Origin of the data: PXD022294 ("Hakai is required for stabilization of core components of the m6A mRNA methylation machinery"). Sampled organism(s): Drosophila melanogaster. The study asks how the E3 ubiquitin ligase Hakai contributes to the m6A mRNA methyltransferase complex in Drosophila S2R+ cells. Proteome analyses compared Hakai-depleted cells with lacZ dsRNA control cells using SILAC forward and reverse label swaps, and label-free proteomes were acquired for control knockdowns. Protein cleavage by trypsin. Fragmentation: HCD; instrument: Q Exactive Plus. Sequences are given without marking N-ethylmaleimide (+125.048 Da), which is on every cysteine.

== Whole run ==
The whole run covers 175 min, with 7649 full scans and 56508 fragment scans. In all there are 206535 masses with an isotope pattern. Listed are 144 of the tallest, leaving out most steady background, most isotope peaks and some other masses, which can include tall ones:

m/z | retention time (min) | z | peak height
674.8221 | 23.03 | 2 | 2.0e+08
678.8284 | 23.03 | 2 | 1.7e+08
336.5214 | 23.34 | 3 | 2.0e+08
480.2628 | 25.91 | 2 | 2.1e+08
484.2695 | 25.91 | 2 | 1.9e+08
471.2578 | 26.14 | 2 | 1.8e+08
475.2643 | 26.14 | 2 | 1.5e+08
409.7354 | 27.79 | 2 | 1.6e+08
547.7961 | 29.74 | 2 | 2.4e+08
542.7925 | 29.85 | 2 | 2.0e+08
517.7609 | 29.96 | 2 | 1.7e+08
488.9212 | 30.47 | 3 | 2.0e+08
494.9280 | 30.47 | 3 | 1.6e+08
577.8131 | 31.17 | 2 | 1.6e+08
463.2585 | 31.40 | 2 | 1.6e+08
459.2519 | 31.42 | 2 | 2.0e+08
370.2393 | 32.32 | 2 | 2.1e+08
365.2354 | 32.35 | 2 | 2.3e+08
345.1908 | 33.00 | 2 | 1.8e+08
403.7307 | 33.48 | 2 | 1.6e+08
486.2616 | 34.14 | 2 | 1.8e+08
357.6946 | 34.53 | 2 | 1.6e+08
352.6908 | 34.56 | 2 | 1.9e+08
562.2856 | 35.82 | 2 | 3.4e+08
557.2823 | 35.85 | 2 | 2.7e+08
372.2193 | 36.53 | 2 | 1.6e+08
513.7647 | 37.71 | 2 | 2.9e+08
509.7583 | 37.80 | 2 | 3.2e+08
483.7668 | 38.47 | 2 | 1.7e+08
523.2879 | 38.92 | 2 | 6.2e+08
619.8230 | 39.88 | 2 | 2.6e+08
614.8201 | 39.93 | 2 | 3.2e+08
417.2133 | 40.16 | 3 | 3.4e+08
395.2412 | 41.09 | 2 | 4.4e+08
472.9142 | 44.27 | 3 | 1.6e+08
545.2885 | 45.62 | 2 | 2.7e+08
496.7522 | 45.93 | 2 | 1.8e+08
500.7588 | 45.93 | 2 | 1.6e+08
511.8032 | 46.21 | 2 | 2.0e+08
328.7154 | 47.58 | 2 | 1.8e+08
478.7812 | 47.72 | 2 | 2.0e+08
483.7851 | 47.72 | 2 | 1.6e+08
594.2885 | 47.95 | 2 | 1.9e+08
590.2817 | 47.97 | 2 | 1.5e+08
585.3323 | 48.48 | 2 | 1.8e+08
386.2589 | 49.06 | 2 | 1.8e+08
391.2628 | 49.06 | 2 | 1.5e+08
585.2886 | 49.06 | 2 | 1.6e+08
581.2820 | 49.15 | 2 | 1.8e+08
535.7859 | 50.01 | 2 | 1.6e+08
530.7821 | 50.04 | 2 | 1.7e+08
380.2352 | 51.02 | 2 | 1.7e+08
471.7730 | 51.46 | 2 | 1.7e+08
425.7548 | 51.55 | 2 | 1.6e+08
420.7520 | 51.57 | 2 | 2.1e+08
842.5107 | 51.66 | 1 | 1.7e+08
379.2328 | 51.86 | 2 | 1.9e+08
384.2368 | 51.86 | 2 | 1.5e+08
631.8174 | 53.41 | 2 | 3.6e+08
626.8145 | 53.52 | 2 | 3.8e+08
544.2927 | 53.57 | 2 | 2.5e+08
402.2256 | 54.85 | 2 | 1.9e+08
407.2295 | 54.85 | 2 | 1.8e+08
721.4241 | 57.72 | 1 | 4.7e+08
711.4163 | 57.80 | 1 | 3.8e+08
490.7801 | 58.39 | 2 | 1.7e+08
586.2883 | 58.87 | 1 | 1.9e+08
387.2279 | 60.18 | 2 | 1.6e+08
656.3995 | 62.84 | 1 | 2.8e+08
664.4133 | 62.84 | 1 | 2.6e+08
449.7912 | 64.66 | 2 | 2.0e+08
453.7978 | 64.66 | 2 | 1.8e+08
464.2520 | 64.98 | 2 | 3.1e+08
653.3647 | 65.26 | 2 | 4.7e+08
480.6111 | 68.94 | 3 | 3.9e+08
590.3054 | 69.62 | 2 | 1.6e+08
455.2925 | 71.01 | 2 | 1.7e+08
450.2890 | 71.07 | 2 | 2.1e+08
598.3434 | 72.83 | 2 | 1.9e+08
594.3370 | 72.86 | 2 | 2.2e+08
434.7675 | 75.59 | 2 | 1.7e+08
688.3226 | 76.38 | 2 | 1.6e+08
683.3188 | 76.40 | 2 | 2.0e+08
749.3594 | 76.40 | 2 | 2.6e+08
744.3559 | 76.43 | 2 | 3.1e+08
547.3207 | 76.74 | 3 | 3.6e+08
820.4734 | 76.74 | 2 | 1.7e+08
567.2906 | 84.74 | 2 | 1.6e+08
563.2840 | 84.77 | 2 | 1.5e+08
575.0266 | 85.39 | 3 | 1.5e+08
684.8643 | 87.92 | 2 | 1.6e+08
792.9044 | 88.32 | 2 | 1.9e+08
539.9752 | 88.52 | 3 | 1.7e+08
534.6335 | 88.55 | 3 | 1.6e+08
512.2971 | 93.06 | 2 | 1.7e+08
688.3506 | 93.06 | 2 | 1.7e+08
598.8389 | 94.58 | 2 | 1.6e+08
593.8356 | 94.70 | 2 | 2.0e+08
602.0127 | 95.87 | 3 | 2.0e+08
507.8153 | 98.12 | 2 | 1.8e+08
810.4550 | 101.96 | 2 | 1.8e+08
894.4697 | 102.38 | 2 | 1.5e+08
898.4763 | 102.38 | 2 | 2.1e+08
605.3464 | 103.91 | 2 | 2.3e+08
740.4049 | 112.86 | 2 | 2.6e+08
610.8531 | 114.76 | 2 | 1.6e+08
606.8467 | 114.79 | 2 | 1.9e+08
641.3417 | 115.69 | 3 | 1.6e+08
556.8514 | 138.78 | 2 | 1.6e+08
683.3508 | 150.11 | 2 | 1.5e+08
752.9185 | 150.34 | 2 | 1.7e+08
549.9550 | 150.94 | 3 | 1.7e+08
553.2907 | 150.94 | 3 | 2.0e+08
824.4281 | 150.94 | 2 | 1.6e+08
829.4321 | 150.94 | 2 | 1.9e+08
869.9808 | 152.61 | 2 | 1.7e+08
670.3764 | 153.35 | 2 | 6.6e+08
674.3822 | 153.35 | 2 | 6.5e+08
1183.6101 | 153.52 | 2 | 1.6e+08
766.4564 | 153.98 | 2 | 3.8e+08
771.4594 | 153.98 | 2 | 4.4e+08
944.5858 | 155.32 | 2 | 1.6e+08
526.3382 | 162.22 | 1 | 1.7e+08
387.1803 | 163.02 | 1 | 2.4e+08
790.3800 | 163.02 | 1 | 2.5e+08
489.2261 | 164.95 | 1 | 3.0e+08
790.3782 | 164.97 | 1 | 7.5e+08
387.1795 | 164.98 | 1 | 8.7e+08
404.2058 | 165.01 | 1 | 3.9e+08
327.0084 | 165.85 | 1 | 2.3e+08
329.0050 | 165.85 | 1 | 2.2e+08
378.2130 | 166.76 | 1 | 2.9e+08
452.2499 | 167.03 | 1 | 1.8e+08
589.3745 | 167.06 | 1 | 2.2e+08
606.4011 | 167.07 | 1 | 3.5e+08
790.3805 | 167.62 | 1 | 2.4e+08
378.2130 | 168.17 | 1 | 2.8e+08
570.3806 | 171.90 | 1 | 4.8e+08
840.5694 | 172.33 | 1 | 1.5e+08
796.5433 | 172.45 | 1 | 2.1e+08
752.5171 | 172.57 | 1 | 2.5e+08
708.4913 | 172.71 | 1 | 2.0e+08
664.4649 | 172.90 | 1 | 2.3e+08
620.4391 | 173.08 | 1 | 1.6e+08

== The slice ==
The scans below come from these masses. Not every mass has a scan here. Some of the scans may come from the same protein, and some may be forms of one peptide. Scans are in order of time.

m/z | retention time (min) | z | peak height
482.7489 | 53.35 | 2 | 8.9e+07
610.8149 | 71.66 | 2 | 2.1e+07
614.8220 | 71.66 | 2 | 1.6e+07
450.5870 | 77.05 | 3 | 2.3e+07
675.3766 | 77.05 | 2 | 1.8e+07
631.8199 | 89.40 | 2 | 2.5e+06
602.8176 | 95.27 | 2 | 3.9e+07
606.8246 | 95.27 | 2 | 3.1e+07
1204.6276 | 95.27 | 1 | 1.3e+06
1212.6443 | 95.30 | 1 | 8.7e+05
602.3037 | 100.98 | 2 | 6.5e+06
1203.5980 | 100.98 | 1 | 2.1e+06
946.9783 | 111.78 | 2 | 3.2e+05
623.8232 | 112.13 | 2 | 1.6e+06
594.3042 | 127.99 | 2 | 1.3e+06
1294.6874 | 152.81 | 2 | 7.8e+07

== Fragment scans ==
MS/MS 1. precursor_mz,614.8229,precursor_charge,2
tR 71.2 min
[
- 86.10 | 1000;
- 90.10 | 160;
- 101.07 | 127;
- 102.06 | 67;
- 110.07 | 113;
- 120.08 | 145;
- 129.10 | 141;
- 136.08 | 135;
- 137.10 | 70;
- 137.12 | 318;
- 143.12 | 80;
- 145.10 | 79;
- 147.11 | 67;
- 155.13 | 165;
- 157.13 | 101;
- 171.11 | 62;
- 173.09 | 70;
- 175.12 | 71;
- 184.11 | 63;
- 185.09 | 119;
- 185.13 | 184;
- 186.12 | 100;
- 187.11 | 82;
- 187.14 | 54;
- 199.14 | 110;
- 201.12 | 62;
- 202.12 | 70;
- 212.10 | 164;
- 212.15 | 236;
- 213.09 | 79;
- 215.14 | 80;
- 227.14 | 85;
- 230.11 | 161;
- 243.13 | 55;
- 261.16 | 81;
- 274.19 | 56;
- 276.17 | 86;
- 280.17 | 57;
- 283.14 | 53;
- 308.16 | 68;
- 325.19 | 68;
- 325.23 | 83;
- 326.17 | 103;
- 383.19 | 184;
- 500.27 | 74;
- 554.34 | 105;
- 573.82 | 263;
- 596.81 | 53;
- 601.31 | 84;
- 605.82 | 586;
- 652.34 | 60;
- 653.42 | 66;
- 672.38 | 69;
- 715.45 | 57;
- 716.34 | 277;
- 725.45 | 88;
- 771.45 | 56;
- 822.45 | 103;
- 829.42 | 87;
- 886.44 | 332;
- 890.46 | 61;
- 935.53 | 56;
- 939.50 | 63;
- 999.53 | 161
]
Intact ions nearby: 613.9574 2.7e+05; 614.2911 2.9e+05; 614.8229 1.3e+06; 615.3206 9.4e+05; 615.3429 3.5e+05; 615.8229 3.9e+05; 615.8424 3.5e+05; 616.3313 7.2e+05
Ion assignments:
  86.10 imm L/I
  605.82 prec-H2O++
  886.44 y8
  137.12 y1-H2O
  716.34 y6
  212.15 y2
  383.19 b4-NH3
  155.13 y1
  212.10 b2-H2O
  999.53 y9
  230.11 b2
  101.07 a1
  326.17 b3-NH3
  822.45 y8-CH4SO
  829.42 y7
  601.31 y5
  325.23 y3
  143.12 int(LG-CO)
  215.14 int(TL)
  213.09 b2-NH3
  500.27 y9++
  202.12 a2
  325.19 b3-H2O
  102.06 imm E
  171.11 int(LG)
  652.34 y6-CH4SO
  935.53 y9-CH4SO
  243.13 int(EL)
  187.14 int(TL-CO)
Interpretation: QTLGLDM(ox)ELGK(+8)
Assignment confidence: firm, 99%
Next best: none found
From: T-complex protein 1 subunit beta (CCT2, Q9W392)

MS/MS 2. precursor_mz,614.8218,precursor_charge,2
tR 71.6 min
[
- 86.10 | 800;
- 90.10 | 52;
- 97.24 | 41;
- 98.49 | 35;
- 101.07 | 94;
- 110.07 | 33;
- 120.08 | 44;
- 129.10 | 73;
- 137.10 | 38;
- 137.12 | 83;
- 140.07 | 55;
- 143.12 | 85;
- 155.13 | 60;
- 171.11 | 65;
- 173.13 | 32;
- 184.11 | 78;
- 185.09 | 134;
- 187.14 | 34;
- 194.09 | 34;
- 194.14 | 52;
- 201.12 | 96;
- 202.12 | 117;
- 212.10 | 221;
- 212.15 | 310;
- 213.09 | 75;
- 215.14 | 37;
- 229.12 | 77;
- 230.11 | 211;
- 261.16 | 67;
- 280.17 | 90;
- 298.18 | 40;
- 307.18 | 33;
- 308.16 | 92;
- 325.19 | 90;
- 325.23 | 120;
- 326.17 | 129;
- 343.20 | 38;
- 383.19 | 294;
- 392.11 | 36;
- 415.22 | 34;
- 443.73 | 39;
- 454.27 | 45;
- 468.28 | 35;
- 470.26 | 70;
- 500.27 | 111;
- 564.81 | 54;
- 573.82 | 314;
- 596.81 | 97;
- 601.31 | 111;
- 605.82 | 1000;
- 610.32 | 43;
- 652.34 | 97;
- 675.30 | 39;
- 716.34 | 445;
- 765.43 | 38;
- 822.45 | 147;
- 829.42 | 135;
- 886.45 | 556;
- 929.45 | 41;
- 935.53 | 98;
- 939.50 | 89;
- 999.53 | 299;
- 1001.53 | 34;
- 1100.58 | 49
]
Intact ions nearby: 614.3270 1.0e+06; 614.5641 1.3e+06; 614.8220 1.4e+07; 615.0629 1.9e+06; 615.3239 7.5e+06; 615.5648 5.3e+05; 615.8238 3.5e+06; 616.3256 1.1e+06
The same precursor as scan 1 and at about the same time. Recurring here: that scan's y2, y3, y5, y6, y7, y8, y9 and y9++.
Ion assignments:
  605.82 prec-H2O++
  86.10 imm L/I
  886.45 y8
  716.34 y6
  212.15 y2
  999.53 y9
  383.19 b4-NH3
  212.10 b2-H2O
  230.11 b2
  822.45 y8-CH4SO
  829.42 y7
  326.17 b3-NH3
  325.23 y3
  202.12 a2
  500.27 y9++
  601.31 y5
  935.53 y9-CH4SO
  652.34 y6-CH4SO
  201.12 int(LD-CO)
  101.07 a1
  325.19 b3-H2O
  143.12 int(LG-CO)
  137.12 y1-H2O
  229.12 int(LD)
  213.09 b2-NH3
  171.11 int(LG)
  155.13 y1
  194.14 y2-H2O
  1100.58 y10
  454.27 y4
  610.32 b6-H2O
  443.73 y8++
  765.43 y7-CH4SO
  343.20 b3
  215.14 int(TL)
  392.11 int(DM(ox)E)
  415.22 y7++
  187.14 int(TL-CO)
Interpretation: QTLGLDM(ox)ELGK(+8)
Assignment confidence: firm, 99%
Next best: none found
From: T-complex protein 1 subunit beta (CCT2, Q9W392)

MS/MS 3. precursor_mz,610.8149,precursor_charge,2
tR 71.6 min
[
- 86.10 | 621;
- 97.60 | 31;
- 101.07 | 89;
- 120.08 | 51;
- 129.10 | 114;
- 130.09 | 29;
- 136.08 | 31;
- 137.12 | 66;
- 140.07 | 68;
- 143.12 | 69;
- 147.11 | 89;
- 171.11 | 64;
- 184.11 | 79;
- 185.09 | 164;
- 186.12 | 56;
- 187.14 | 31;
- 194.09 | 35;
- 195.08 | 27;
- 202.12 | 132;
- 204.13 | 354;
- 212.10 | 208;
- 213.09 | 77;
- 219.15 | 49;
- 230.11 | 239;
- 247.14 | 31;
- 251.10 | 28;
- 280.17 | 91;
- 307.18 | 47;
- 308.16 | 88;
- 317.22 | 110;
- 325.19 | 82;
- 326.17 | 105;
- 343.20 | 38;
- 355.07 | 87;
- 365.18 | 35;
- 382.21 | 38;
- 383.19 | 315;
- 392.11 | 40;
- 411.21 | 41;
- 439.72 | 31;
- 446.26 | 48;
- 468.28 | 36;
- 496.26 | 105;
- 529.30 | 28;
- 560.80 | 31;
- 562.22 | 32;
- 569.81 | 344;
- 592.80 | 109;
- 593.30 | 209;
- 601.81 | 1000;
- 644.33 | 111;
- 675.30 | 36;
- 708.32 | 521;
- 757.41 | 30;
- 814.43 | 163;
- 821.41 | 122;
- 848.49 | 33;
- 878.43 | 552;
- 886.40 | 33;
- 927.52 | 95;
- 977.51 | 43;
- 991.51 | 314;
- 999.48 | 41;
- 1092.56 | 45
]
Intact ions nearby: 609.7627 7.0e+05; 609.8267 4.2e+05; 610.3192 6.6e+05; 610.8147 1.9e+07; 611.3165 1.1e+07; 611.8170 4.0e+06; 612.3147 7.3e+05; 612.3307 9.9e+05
Compared with scan 2, this peptide measures about 8.01 Da lighter. Shared peaks include scan 2's b2 and b3. Moved by the same mass: that scan's y1 to 147.11, y2 to 204.13, y3 to 317.22, y4 to 446.26, y5 to 593.30.
Ion assignments:
  601.81 prec-H2O++
  86.10 imm L/I
  878.43 y8
  708.32 y6
  204.13 y2
  383.19 b4-NH3
  991.51 y9
  230.11 b2
  593.30 y5
  212.10 b2-H2O
  814.43 y8-CH4SO
  202.12 a2
  821.41 y7
  129.10 y1-H2O
  644.33 y6-CH4SO
  317.22 y3
  496.26 y9++
  326.17 b3-NH3
  927.52 y9-CH4SO
  101.07 a1
  147.11 y1
  325.19 b3-H2O
  213.09 b2-NH3
  143.12 int(LG-CO)
  171.11 int(LG)
  186.12 y2-H2O
  446.26 y4
  1092.56 y10
  411.21 y7++
  999.48 b9-H2O
  392.11 int(DM(ox)E)
  382.21 b4-H2O
  343.20 b3
  886.40 b8-H2O
  439.72 y8++
  757.41 y7-CH4SO
  130.09 y1-NH3
  529.30 y5-CH4SO
Interpretation: QTLGLDM(ox)ELGK
Assignment confidence: firm, 99%
Next best: none found
From: T-complex protein 1 subunit beta (CCT2, Q9W392)

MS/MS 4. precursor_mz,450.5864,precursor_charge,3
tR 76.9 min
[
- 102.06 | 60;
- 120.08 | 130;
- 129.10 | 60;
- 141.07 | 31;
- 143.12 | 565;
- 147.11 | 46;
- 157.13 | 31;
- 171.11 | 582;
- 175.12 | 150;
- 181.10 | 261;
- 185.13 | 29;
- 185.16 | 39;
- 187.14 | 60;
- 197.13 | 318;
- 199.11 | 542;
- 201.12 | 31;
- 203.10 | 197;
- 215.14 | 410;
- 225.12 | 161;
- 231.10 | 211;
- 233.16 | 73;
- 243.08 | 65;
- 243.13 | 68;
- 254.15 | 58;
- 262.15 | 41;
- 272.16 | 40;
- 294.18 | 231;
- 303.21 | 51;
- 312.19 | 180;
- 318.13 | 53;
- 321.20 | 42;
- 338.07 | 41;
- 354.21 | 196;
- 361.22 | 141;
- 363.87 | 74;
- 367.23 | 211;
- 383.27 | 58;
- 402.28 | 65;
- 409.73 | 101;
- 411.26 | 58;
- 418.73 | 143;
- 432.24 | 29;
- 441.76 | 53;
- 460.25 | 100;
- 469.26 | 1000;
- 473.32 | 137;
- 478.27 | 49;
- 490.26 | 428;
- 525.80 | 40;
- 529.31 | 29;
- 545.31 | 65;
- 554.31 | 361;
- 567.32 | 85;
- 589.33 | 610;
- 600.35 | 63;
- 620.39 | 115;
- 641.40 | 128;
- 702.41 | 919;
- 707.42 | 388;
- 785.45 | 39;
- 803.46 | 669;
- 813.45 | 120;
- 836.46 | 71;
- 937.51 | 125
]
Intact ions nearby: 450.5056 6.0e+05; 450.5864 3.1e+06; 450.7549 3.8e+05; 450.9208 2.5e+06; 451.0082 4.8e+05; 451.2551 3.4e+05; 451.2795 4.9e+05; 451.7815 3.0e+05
Ion assignments:
  469.26 y8++
  215.14 a2
  707.42 y6
  554.31 y10++
  354.21 y6++
  225.12 b2-H2O
  175.12 y1
  418.73 y7++
  473.32 y4
  120.08 imm F
  937.51 y8
  620.39 y5
  409.73 y7-H2O++
  460.25 y8-H2O++
  836.46 y7
  243.13 b2
  402.28 y3
  545.31 y10-H2O++
  102.06 a1
  318.13 int(TES)
  303.21 y2
  272.16 a3
  525.80 y9++
Interpretation: ELGITESFAVKR
Assignment confidence: firm, 99%
Next best: none found
From: T-complex protein 1 subunit beta (CCT2, Q9W392)

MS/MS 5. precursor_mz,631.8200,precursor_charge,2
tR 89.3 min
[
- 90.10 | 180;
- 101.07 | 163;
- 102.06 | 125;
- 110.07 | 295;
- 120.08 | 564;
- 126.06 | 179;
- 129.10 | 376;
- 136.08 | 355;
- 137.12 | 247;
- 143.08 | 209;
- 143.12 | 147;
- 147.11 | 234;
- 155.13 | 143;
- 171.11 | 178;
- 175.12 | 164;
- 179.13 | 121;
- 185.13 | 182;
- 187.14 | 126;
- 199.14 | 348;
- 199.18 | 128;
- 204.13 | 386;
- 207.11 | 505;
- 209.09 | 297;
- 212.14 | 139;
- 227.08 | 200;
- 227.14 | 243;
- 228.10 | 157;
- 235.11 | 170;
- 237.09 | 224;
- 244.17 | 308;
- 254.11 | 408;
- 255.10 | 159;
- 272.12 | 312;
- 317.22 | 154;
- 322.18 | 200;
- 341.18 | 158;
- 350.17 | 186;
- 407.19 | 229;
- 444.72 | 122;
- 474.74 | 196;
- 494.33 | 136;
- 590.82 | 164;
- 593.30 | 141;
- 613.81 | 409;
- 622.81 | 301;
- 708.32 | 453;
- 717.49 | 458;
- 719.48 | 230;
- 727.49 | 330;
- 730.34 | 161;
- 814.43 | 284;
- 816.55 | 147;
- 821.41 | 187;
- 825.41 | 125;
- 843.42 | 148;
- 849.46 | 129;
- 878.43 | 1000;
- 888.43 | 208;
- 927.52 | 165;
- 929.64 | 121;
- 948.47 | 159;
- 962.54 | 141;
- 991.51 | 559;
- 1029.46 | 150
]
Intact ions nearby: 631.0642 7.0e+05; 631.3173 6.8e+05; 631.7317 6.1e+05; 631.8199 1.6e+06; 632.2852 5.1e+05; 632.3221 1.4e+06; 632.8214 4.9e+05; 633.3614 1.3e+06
Relative to scan 3, this peptide measures about 42.01 Da heavier. Shared peaks include scan 3's y1, y2, y3, y5, y6, y7, y8 and y9. Shifted by that mass: that scan's b2 to 272.12.
Ion assignments:
  878.43 y8
  991.51 y9
  708.32 y6
  254.11 b2-H2O
  204.13 y2
  129.10 y1-H2O
  272.12 b2
  622.81 prec-H2O++
  814.43 y8-CH4SO
  147.11 y1
  143.08 a1
  821.41 y7
  101.07 imm Q
  255.10 b2-NH3
  317.22 y3
  593.30 y5
  102.06 imm E
Interpretation: (ac)-QTLGLDM(ox)ELGK
Assignment confidence: fair, 80%
Next best: something unlisted, speculative, 20%
From: T-complex protein 1 subunit beta (CCT2, Q9W392), if the peptide is right

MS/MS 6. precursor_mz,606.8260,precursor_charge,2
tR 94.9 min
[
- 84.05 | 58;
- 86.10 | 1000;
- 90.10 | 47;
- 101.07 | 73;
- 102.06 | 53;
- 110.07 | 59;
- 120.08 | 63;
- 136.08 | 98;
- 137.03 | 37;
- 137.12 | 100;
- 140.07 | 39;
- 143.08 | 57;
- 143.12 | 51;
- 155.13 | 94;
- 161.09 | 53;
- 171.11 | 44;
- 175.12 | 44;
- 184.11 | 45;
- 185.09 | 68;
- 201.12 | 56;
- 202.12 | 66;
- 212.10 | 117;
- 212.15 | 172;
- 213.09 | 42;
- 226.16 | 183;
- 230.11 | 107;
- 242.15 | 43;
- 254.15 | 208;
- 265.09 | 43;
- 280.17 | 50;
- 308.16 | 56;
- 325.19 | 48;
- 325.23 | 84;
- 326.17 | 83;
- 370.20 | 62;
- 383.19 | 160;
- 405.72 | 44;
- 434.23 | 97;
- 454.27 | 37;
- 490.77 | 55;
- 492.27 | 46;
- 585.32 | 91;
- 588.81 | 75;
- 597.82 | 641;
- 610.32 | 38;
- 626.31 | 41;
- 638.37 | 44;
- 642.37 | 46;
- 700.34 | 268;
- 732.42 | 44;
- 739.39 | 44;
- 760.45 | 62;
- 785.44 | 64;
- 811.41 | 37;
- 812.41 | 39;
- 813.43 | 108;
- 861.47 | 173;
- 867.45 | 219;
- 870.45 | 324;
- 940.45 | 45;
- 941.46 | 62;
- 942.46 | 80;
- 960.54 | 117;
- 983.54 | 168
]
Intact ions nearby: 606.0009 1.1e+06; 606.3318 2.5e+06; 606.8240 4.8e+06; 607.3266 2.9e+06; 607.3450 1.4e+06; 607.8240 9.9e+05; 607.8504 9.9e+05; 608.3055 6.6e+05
Relative to scan 2, the neutral mass is about 15.99 Da lighter. Shared peaks include that scan's b2, y1, y2, y3 and y4. Moved by the same mass: scan 2's y5 to 585.32, y6 to 700.34, y7 to 813.43, y8 to 870.45, y9 to 983.54.
Ion assignments:
  86.10 imm L/I
  597.82 prec-H2O++
  870.45 y8
  700.34 y6
  212.15 y2
  983.54 y9
  383.19 b4-NH3
  212.10 b2-H2O
  813.43 y7
  230.11 b2
  137.12 y1-H2O
  155.13 y1
  585.32 y5
  325.23 y3
  326.17 b3-NH3
  101.07 a1
  202.12 a2
  84.05 imm E-H2O
  102.06 imm E
  143.12 int(LG-CO)
  325.19 b3-H2O
  492.27 y9++
  171.11 int(LG)
  213.09 b2-NH3
  610.32 b6-H2O
  454.27 y4
Interpretation: QTLGLDMELGK(+8)
Assignment confidence: firm, 99%
Next best: none found
From: T-complex protein 1 subunit beta (CCT2, Q9W392)

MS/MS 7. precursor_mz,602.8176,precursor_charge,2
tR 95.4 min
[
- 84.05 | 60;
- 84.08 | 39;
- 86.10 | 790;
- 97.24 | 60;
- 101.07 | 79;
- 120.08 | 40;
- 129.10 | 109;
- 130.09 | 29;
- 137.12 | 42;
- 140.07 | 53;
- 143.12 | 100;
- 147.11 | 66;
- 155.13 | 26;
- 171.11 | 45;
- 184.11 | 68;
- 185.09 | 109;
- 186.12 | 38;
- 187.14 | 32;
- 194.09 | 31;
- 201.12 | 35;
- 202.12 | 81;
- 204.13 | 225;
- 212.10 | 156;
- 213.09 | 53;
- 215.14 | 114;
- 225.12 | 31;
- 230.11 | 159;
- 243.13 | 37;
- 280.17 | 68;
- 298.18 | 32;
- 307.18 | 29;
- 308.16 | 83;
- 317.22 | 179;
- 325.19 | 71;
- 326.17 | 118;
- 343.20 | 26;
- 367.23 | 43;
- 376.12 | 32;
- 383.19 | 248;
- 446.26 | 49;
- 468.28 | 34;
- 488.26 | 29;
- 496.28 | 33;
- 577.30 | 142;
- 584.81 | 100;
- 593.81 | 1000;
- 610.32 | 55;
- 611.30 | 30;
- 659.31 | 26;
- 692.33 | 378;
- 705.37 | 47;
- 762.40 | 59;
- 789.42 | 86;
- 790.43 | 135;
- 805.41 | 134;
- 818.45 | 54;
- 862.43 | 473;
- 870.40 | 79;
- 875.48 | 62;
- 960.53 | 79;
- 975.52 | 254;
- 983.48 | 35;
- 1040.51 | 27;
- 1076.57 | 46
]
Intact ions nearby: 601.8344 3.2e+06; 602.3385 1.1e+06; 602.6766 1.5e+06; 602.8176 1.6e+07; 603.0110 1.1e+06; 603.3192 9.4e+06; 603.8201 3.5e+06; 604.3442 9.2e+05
Compared with scan 6, this peptide measures about 8.02 Da lighter. The peaks in common include scan 6's b2. Shifted by that mass: scan 6's y1 to 147.11, y2 to 204.13, y3 to 317.22, y4 to 446.26, y5 to 577.30.
Ion assignments:
  593.81 prec-H2O++
  86.10 imm L/I
  862.43 y8
  692.33 y6
  975.52 y9
  383.19 b4-NH3
  204.13 y2
  317.22 y3
  230.11 b2
  212.10 b2-H2O
  577.30 y5
  805.41 y7
  326.17 b3-NH3
  215.14 int(TL)
  129.10 y1-H2O
  143.12 int(LG-CO)
  202.12 a2
  870.40 b8-H2O
  101.07 a1
  325.19 b3-H2O
  147.11 y1
  84.05 imm E-H2O
  610.32 b6-H2O
  213.09 b2-NH3
  446.26 y4
  1076.57 y10
  171.11 int(LG)
  84.08 imm K-NH3
  186.12 y2-H2O
  243.13 int(EL)
  983.48 b9-H2O
  496.28 b5-NH3
  187.14 int(TL-CO)
  376.12 int(DME)
  225.12 int(EL-H2O)
  611.30 b6-NH3
  488.26 y9++
  130.09 y1-NH3
  1040.51 b10-H2O
  343.20 b3
Interpretation: QTLGLDMELGK
Assignment confidence: firm, 99%
Next best: none found
From: T-complex protein 1 subunit beta (CCT2, Q9W392)

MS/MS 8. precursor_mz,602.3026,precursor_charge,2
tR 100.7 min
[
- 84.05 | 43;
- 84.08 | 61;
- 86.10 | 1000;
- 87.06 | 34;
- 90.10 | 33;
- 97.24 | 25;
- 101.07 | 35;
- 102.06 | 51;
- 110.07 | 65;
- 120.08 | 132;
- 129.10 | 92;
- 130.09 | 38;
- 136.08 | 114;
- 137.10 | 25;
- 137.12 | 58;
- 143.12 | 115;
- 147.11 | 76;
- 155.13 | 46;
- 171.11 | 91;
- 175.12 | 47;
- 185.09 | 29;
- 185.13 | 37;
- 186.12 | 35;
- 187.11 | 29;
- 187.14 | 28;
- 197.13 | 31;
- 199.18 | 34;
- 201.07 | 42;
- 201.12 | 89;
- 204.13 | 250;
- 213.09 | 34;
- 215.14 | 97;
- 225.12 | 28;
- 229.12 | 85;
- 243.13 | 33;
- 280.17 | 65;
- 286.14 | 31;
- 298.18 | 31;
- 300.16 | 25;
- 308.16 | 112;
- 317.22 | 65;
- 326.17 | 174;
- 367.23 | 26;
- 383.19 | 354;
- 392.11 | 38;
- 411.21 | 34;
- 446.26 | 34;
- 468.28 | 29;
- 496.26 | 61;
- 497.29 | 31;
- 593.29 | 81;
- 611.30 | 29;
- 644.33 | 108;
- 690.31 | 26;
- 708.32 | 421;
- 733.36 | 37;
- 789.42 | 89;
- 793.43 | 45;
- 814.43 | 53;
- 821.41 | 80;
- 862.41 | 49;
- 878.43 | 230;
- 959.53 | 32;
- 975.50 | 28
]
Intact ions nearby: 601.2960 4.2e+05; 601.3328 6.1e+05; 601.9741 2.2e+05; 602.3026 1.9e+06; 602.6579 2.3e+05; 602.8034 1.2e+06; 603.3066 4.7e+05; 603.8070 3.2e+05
Relative to scan 3, the neutral mass is about 17.02 Da lighter. Recurring here: that scan's y3, y4, y5, y6, y7, y7++, y8 and y9++. Shifted by that mass: scan 3's b2 to 213.09, b3 to 326.17.
Ion assignments:
  86.10 imm L/I
  708.32 y6
  383.19 b4
  204.13 y2
  878.43 y8
  326.17 b3
  143.12 int(LG-CO)
  308.16 b3-H2O
  644.33 y6-CH4SO
  215.14 int(TL)
  129.10 y1-H2O
  171.11 int(LG)
  201.12 int(LD-CO)
  229.12 int(LD)
  593.29 y5
  821.41 y7
  147.11 y1
  317.22 y3
  84.08 imm K-NH3
  496.26 y9++
  814.43 y8-CH4SO
  102.06 imm E
  84.05 a1
  130.09 y1-NH3
  392.11 int(DM(ox)E)
  186.12 y2-H2O
  101.07 imm Q
  213.09 b2
  411.21 y7++
  446.26 y4
  243.13 int(EL)
  197.13 int(TL-H2O)
  298.18 a3
  286.14 int(GLD)
  185.09 a2
  611.30 b6
  187.11 y2-NH3
  225.12 int(EL-H2O)
  187.14 int(TL-CO)
  690.31 y6-H2O
  300.16 int(ELG)
Interpretation: (pyro)-QTLGLDM(ox)ELGK
Assignment confidence: firm, 99%
Next best: none found
From: T-complex protein 1 subunit beta (CCT2, Q9W392)

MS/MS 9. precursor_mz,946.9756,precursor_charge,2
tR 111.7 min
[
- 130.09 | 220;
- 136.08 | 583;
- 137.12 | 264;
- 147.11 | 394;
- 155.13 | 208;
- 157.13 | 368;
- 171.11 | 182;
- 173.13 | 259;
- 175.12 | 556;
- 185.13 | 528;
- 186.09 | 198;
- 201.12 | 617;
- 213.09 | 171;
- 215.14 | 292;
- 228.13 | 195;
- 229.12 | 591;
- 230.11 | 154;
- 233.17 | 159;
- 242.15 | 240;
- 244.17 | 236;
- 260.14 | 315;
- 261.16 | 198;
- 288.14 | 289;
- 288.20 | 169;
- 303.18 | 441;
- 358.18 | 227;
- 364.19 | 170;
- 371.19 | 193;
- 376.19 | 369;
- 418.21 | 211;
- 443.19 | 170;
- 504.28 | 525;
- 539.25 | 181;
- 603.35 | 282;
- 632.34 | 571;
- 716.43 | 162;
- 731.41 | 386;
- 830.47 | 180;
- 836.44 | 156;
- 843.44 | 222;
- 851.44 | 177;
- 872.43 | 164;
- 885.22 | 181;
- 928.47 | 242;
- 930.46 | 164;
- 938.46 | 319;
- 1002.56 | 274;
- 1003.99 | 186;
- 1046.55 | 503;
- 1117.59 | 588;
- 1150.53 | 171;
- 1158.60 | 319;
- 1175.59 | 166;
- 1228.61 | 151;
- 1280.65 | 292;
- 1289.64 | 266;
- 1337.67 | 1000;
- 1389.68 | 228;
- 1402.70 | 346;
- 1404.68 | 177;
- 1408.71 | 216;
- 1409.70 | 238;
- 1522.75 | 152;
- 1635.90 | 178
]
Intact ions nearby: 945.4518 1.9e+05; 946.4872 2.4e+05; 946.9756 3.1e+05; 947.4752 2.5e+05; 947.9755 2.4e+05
Ion assignments:
  1337.67 y12
  1117.59 y10
  136.08 imm Y
  175.12 y1
  185.13 b2
  504.28 y4
  157.13 a2
  938.46 prec-NH3++
  1280.65 y11
  603.35 y5
  1002.56 y9
  1409.70 y13 isotope
  1389.68 b14
  1408.71 y13
  371.19 b4
  539.25 b6-NH3
  288.20 y2
  716.43 y6
  1522.75 y14
Interpretation: AIADNAGYDSAQLVSELR
Assignment confidence: firm, 99%
Next best: none found
From: T-complex protein 1 subunit beta (CCT2, Q9W392)

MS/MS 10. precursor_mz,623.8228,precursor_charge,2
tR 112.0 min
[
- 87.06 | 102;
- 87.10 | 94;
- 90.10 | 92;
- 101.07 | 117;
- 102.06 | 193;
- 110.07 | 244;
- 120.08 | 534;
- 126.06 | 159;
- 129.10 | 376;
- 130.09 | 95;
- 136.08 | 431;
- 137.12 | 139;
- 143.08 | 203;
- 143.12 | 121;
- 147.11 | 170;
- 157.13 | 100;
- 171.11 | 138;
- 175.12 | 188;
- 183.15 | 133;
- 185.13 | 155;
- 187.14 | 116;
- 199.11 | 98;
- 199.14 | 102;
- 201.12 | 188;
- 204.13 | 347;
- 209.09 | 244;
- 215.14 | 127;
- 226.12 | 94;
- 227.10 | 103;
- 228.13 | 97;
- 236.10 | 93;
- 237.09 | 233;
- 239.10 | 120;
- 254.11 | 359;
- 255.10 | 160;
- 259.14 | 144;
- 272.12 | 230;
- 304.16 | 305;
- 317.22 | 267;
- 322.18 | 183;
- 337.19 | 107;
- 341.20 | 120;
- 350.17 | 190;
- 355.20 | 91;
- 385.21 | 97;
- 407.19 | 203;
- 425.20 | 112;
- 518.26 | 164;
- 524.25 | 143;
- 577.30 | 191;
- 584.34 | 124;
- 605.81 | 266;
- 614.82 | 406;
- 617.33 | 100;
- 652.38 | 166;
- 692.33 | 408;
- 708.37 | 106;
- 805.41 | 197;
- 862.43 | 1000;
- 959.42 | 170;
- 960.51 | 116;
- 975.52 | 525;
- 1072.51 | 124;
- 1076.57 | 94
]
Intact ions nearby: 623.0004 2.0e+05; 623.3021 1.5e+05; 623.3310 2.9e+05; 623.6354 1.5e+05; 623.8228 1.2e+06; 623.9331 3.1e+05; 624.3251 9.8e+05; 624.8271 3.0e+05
Compared with scan 7, the neutral mass is about 42.01 Da heavier. Recurring here: scan 7's y2, y3, y5, y6, y7, y8, y9 and y10. Shifted by that mass: that scan's b2 to 272.12, b3 to 385.21.
Ion assignments:
  862.43 y8
  975.52 y9
  692.33 y6
  614.82 prec-H2O++
  129.10 y1-H2O
  254.11 b2-H2O
  204.13 y2
  317.22 y3
  272.12 b2
  143.08 a1
  805.41 y7
  102.06 imm E
  577.30 y5
  147.11 y1
  255.10 b2-NH3
  101.07 imm Q
  425.20 b4-NH3
  385.21 b3
  130.09 y1-NH3
  1076.57 y10
Interpretation: (ac)-QTLGLDMELGK
Assignment confidence: good, 85%
Next best: something unlisted, speculative, 15%
From: T-complex protein 1 subunit beta (CCT2, Q9W392)

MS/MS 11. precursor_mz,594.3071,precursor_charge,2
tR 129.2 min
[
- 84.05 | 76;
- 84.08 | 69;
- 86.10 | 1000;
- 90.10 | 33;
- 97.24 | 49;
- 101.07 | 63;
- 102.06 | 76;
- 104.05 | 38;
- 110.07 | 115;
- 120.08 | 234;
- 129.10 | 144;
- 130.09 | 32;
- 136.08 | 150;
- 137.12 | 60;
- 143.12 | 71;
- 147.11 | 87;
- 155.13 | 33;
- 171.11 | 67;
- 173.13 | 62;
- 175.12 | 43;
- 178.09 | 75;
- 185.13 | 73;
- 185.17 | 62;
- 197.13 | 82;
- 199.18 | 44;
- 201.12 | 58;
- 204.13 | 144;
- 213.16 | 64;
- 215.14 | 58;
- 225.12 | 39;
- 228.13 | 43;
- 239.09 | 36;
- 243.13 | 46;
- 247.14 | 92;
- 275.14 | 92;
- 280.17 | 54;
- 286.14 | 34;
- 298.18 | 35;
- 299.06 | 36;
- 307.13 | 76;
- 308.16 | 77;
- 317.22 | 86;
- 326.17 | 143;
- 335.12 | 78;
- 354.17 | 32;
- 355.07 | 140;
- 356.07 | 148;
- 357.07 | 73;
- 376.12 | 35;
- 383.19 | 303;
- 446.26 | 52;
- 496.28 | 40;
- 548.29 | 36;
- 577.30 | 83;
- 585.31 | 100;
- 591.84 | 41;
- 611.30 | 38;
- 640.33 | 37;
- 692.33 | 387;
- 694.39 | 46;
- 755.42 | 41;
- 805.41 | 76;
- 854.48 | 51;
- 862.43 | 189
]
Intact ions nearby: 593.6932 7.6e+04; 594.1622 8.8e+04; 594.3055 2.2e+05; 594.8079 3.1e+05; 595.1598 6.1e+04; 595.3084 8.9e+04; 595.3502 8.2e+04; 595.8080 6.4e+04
Against scan 8, this peptide measures about 15.99 Da lighter. The peaks in common include that scan's b3, b4, b6, y1, y2, y3 and y4. Shifted by that mass: that scan's y5 to 577.30, y6 to 692.33, y7 to 805.41, y8 to 862.43.
Ion assignments:
  86.10 imm L/I
  692.33 y6
  383.19 b4
  862.43 y8
  204.13 y2
  129.10 y1-H2O
  326.17 b3
  147.11 y1
  317.22 y3
  577.30 y5
  197.13 int(TL-H2O)
  308.16 b3-H2O
  102.06 imm E
  84.05 a1
  805.41 y7
  143.12 int(LG-CO)
  84.08 imm K-NH3
  171.11 int(LG)
  101.07 imm Q
  215.14 int(TL)
  446.26 y4
  243.13 int(EL)
  496.28 b5
  225.12 int(EL-H2O)
  611.30 b6
  104.05 imm M
  376.12 int(DME)
  298.18 a3
  286.14 int(GLD)
  130.09 y1-NH3
Interpretation: (pyro)-QTLGLDMELGK
Assignment confidence: firm, 99%
Next best: none found
From: T-complex protein 1 subunit beta (CCT2, Q9W392)

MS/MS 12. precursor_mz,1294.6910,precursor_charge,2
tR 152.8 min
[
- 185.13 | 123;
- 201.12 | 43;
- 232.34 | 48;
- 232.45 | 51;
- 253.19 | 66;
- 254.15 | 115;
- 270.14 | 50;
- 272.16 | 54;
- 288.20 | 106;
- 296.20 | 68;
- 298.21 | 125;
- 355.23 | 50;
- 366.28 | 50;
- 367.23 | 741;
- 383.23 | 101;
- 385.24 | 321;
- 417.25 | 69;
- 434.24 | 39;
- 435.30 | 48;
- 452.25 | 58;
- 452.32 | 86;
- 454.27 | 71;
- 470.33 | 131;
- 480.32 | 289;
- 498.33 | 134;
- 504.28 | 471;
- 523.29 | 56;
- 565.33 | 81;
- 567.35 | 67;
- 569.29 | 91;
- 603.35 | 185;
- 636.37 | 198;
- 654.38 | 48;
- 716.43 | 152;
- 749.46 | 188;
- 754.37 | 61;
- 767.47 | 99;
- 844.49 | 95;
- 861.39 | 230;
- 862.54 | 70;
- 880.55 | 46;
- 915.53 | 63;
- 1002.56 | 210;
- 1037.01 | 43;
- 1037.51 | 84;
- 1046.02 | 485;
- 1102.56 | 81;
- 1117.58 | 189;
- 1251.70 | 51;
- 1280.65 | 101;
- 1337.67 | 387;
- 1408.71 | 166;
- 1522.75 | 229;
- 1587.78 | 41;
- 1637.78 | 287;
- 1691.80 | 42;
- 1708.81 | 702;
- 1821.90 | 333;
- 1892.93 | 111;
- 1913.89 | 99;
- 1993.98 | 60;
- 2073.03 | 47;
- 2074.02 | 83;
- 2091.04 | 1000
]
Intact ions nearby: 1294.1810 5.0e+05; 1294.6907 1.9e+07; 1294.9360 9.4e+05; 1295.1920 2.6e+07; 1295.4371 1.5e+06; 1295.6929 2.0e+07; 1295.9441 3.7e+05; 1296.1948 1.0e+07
Relative to scan 9, this peptide measures about 695.43 Da heavier. The peaks in common include scan 9's y5, y6, y9, y10, y11, y12, y13 and y14.
Ion assignments:
  2091.04 y20
  367.23 b4-H2O
  1708.81 y16
  1046.02 y20++
  504.28 y4
  1337.67 y12
  1821.90 y17
  385.24 b4
  480.32 b5-H2O
  1637.78 y15
  1522.75 y14
  1002.56 y9
  1117.58 y10
  749.46 b8-H2O
  603.35 y5
  1408.71 y13
  716.43 y6
  498.33 b5
  470.33 a5
  298.21 b3
  185.13 b2
  1892.93 y18
  288.20 y2
  383.23 int(LPTA)
  1280.65 y11
  767.47 b8
  844.49 y7
  569.29 int(PTAIAD)
  1037.51 y20-NH3++
  2074.02 y20-NH3
  1102.56 y21++
  454.27 int(PTAIA)
  862.54 b9-H2O
  417.25 y3
  915.53 y8
  1993.98 y19
  1251.70 b13
  270.14 int(PTA)
  2073.03 y20-H2O
  880.55 b9
  201.12 int(LS)
  1037.01 y20-H2O++
  1691.80 y16-NH3
Interpretation: ALLSLPTAIADNAGYDSAQLVSELR
Assignment confidence: firm, 99%
Next best: none found
From: T-complex protein 1 subunit beta (CCT2, Q9W392)

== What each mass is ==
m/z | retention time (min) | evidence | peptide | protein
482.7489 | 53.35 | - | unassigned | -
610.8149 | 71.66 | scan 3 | QTLGLDM(ox)ELGK | CCT2
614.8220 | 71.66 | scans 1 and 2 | QTLGLDM(ox)ELGK(+8) | CCT2
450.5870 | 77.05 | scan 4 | ELGITESFAVKR | CCT2
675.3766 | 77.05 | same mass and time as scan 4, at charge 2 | ELGITESFAVKR | CCT2
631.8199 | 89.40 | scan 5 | (ac)-QTLGLDM(ox)ELGK (uncertain) | CCT2, if the peptide is right
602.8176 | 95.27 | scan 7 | QTLGLDMELGK | CCT2
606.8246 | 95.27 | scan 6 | QTLGLDMELGK(+8) | CCT2
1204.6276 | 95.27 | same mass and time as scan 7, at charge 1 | QTLGLDMELGK | CCT2
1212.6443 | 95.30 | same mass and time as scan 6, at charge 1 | QTLGLDMELGK(+8) | CCT2
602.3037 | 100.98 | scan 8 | (pyro)-QTLGLDM(ox)ELGK | CCT2
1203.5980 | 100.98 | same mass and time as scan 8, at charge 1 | (pyro)-QTLGLDM(ox)ELGK | CCT2
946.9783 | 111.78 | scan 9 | AIADNAGYDSAQLVSELR | CCT2
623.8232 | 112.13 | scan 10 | (ac)-QTLGLDMELGK | CCT2
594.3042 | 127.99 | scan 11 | (pyro)-QTLGLDMELGK | CCT2
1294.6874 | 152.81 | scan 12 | ALLSLPTAIADNAGYDSAQLVSELR | CCT2

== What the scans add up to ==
- Scans 1, 2, 3, 4, 6, 7, 8, 9, 10, 11 and 12: 4 peptides of T-complex protein 1 subunit beta (CCT2, Q9W392). These scans cover residues 442-466, 474-484 and 490-501 of its 535 residues. Scan 5 may belong here too.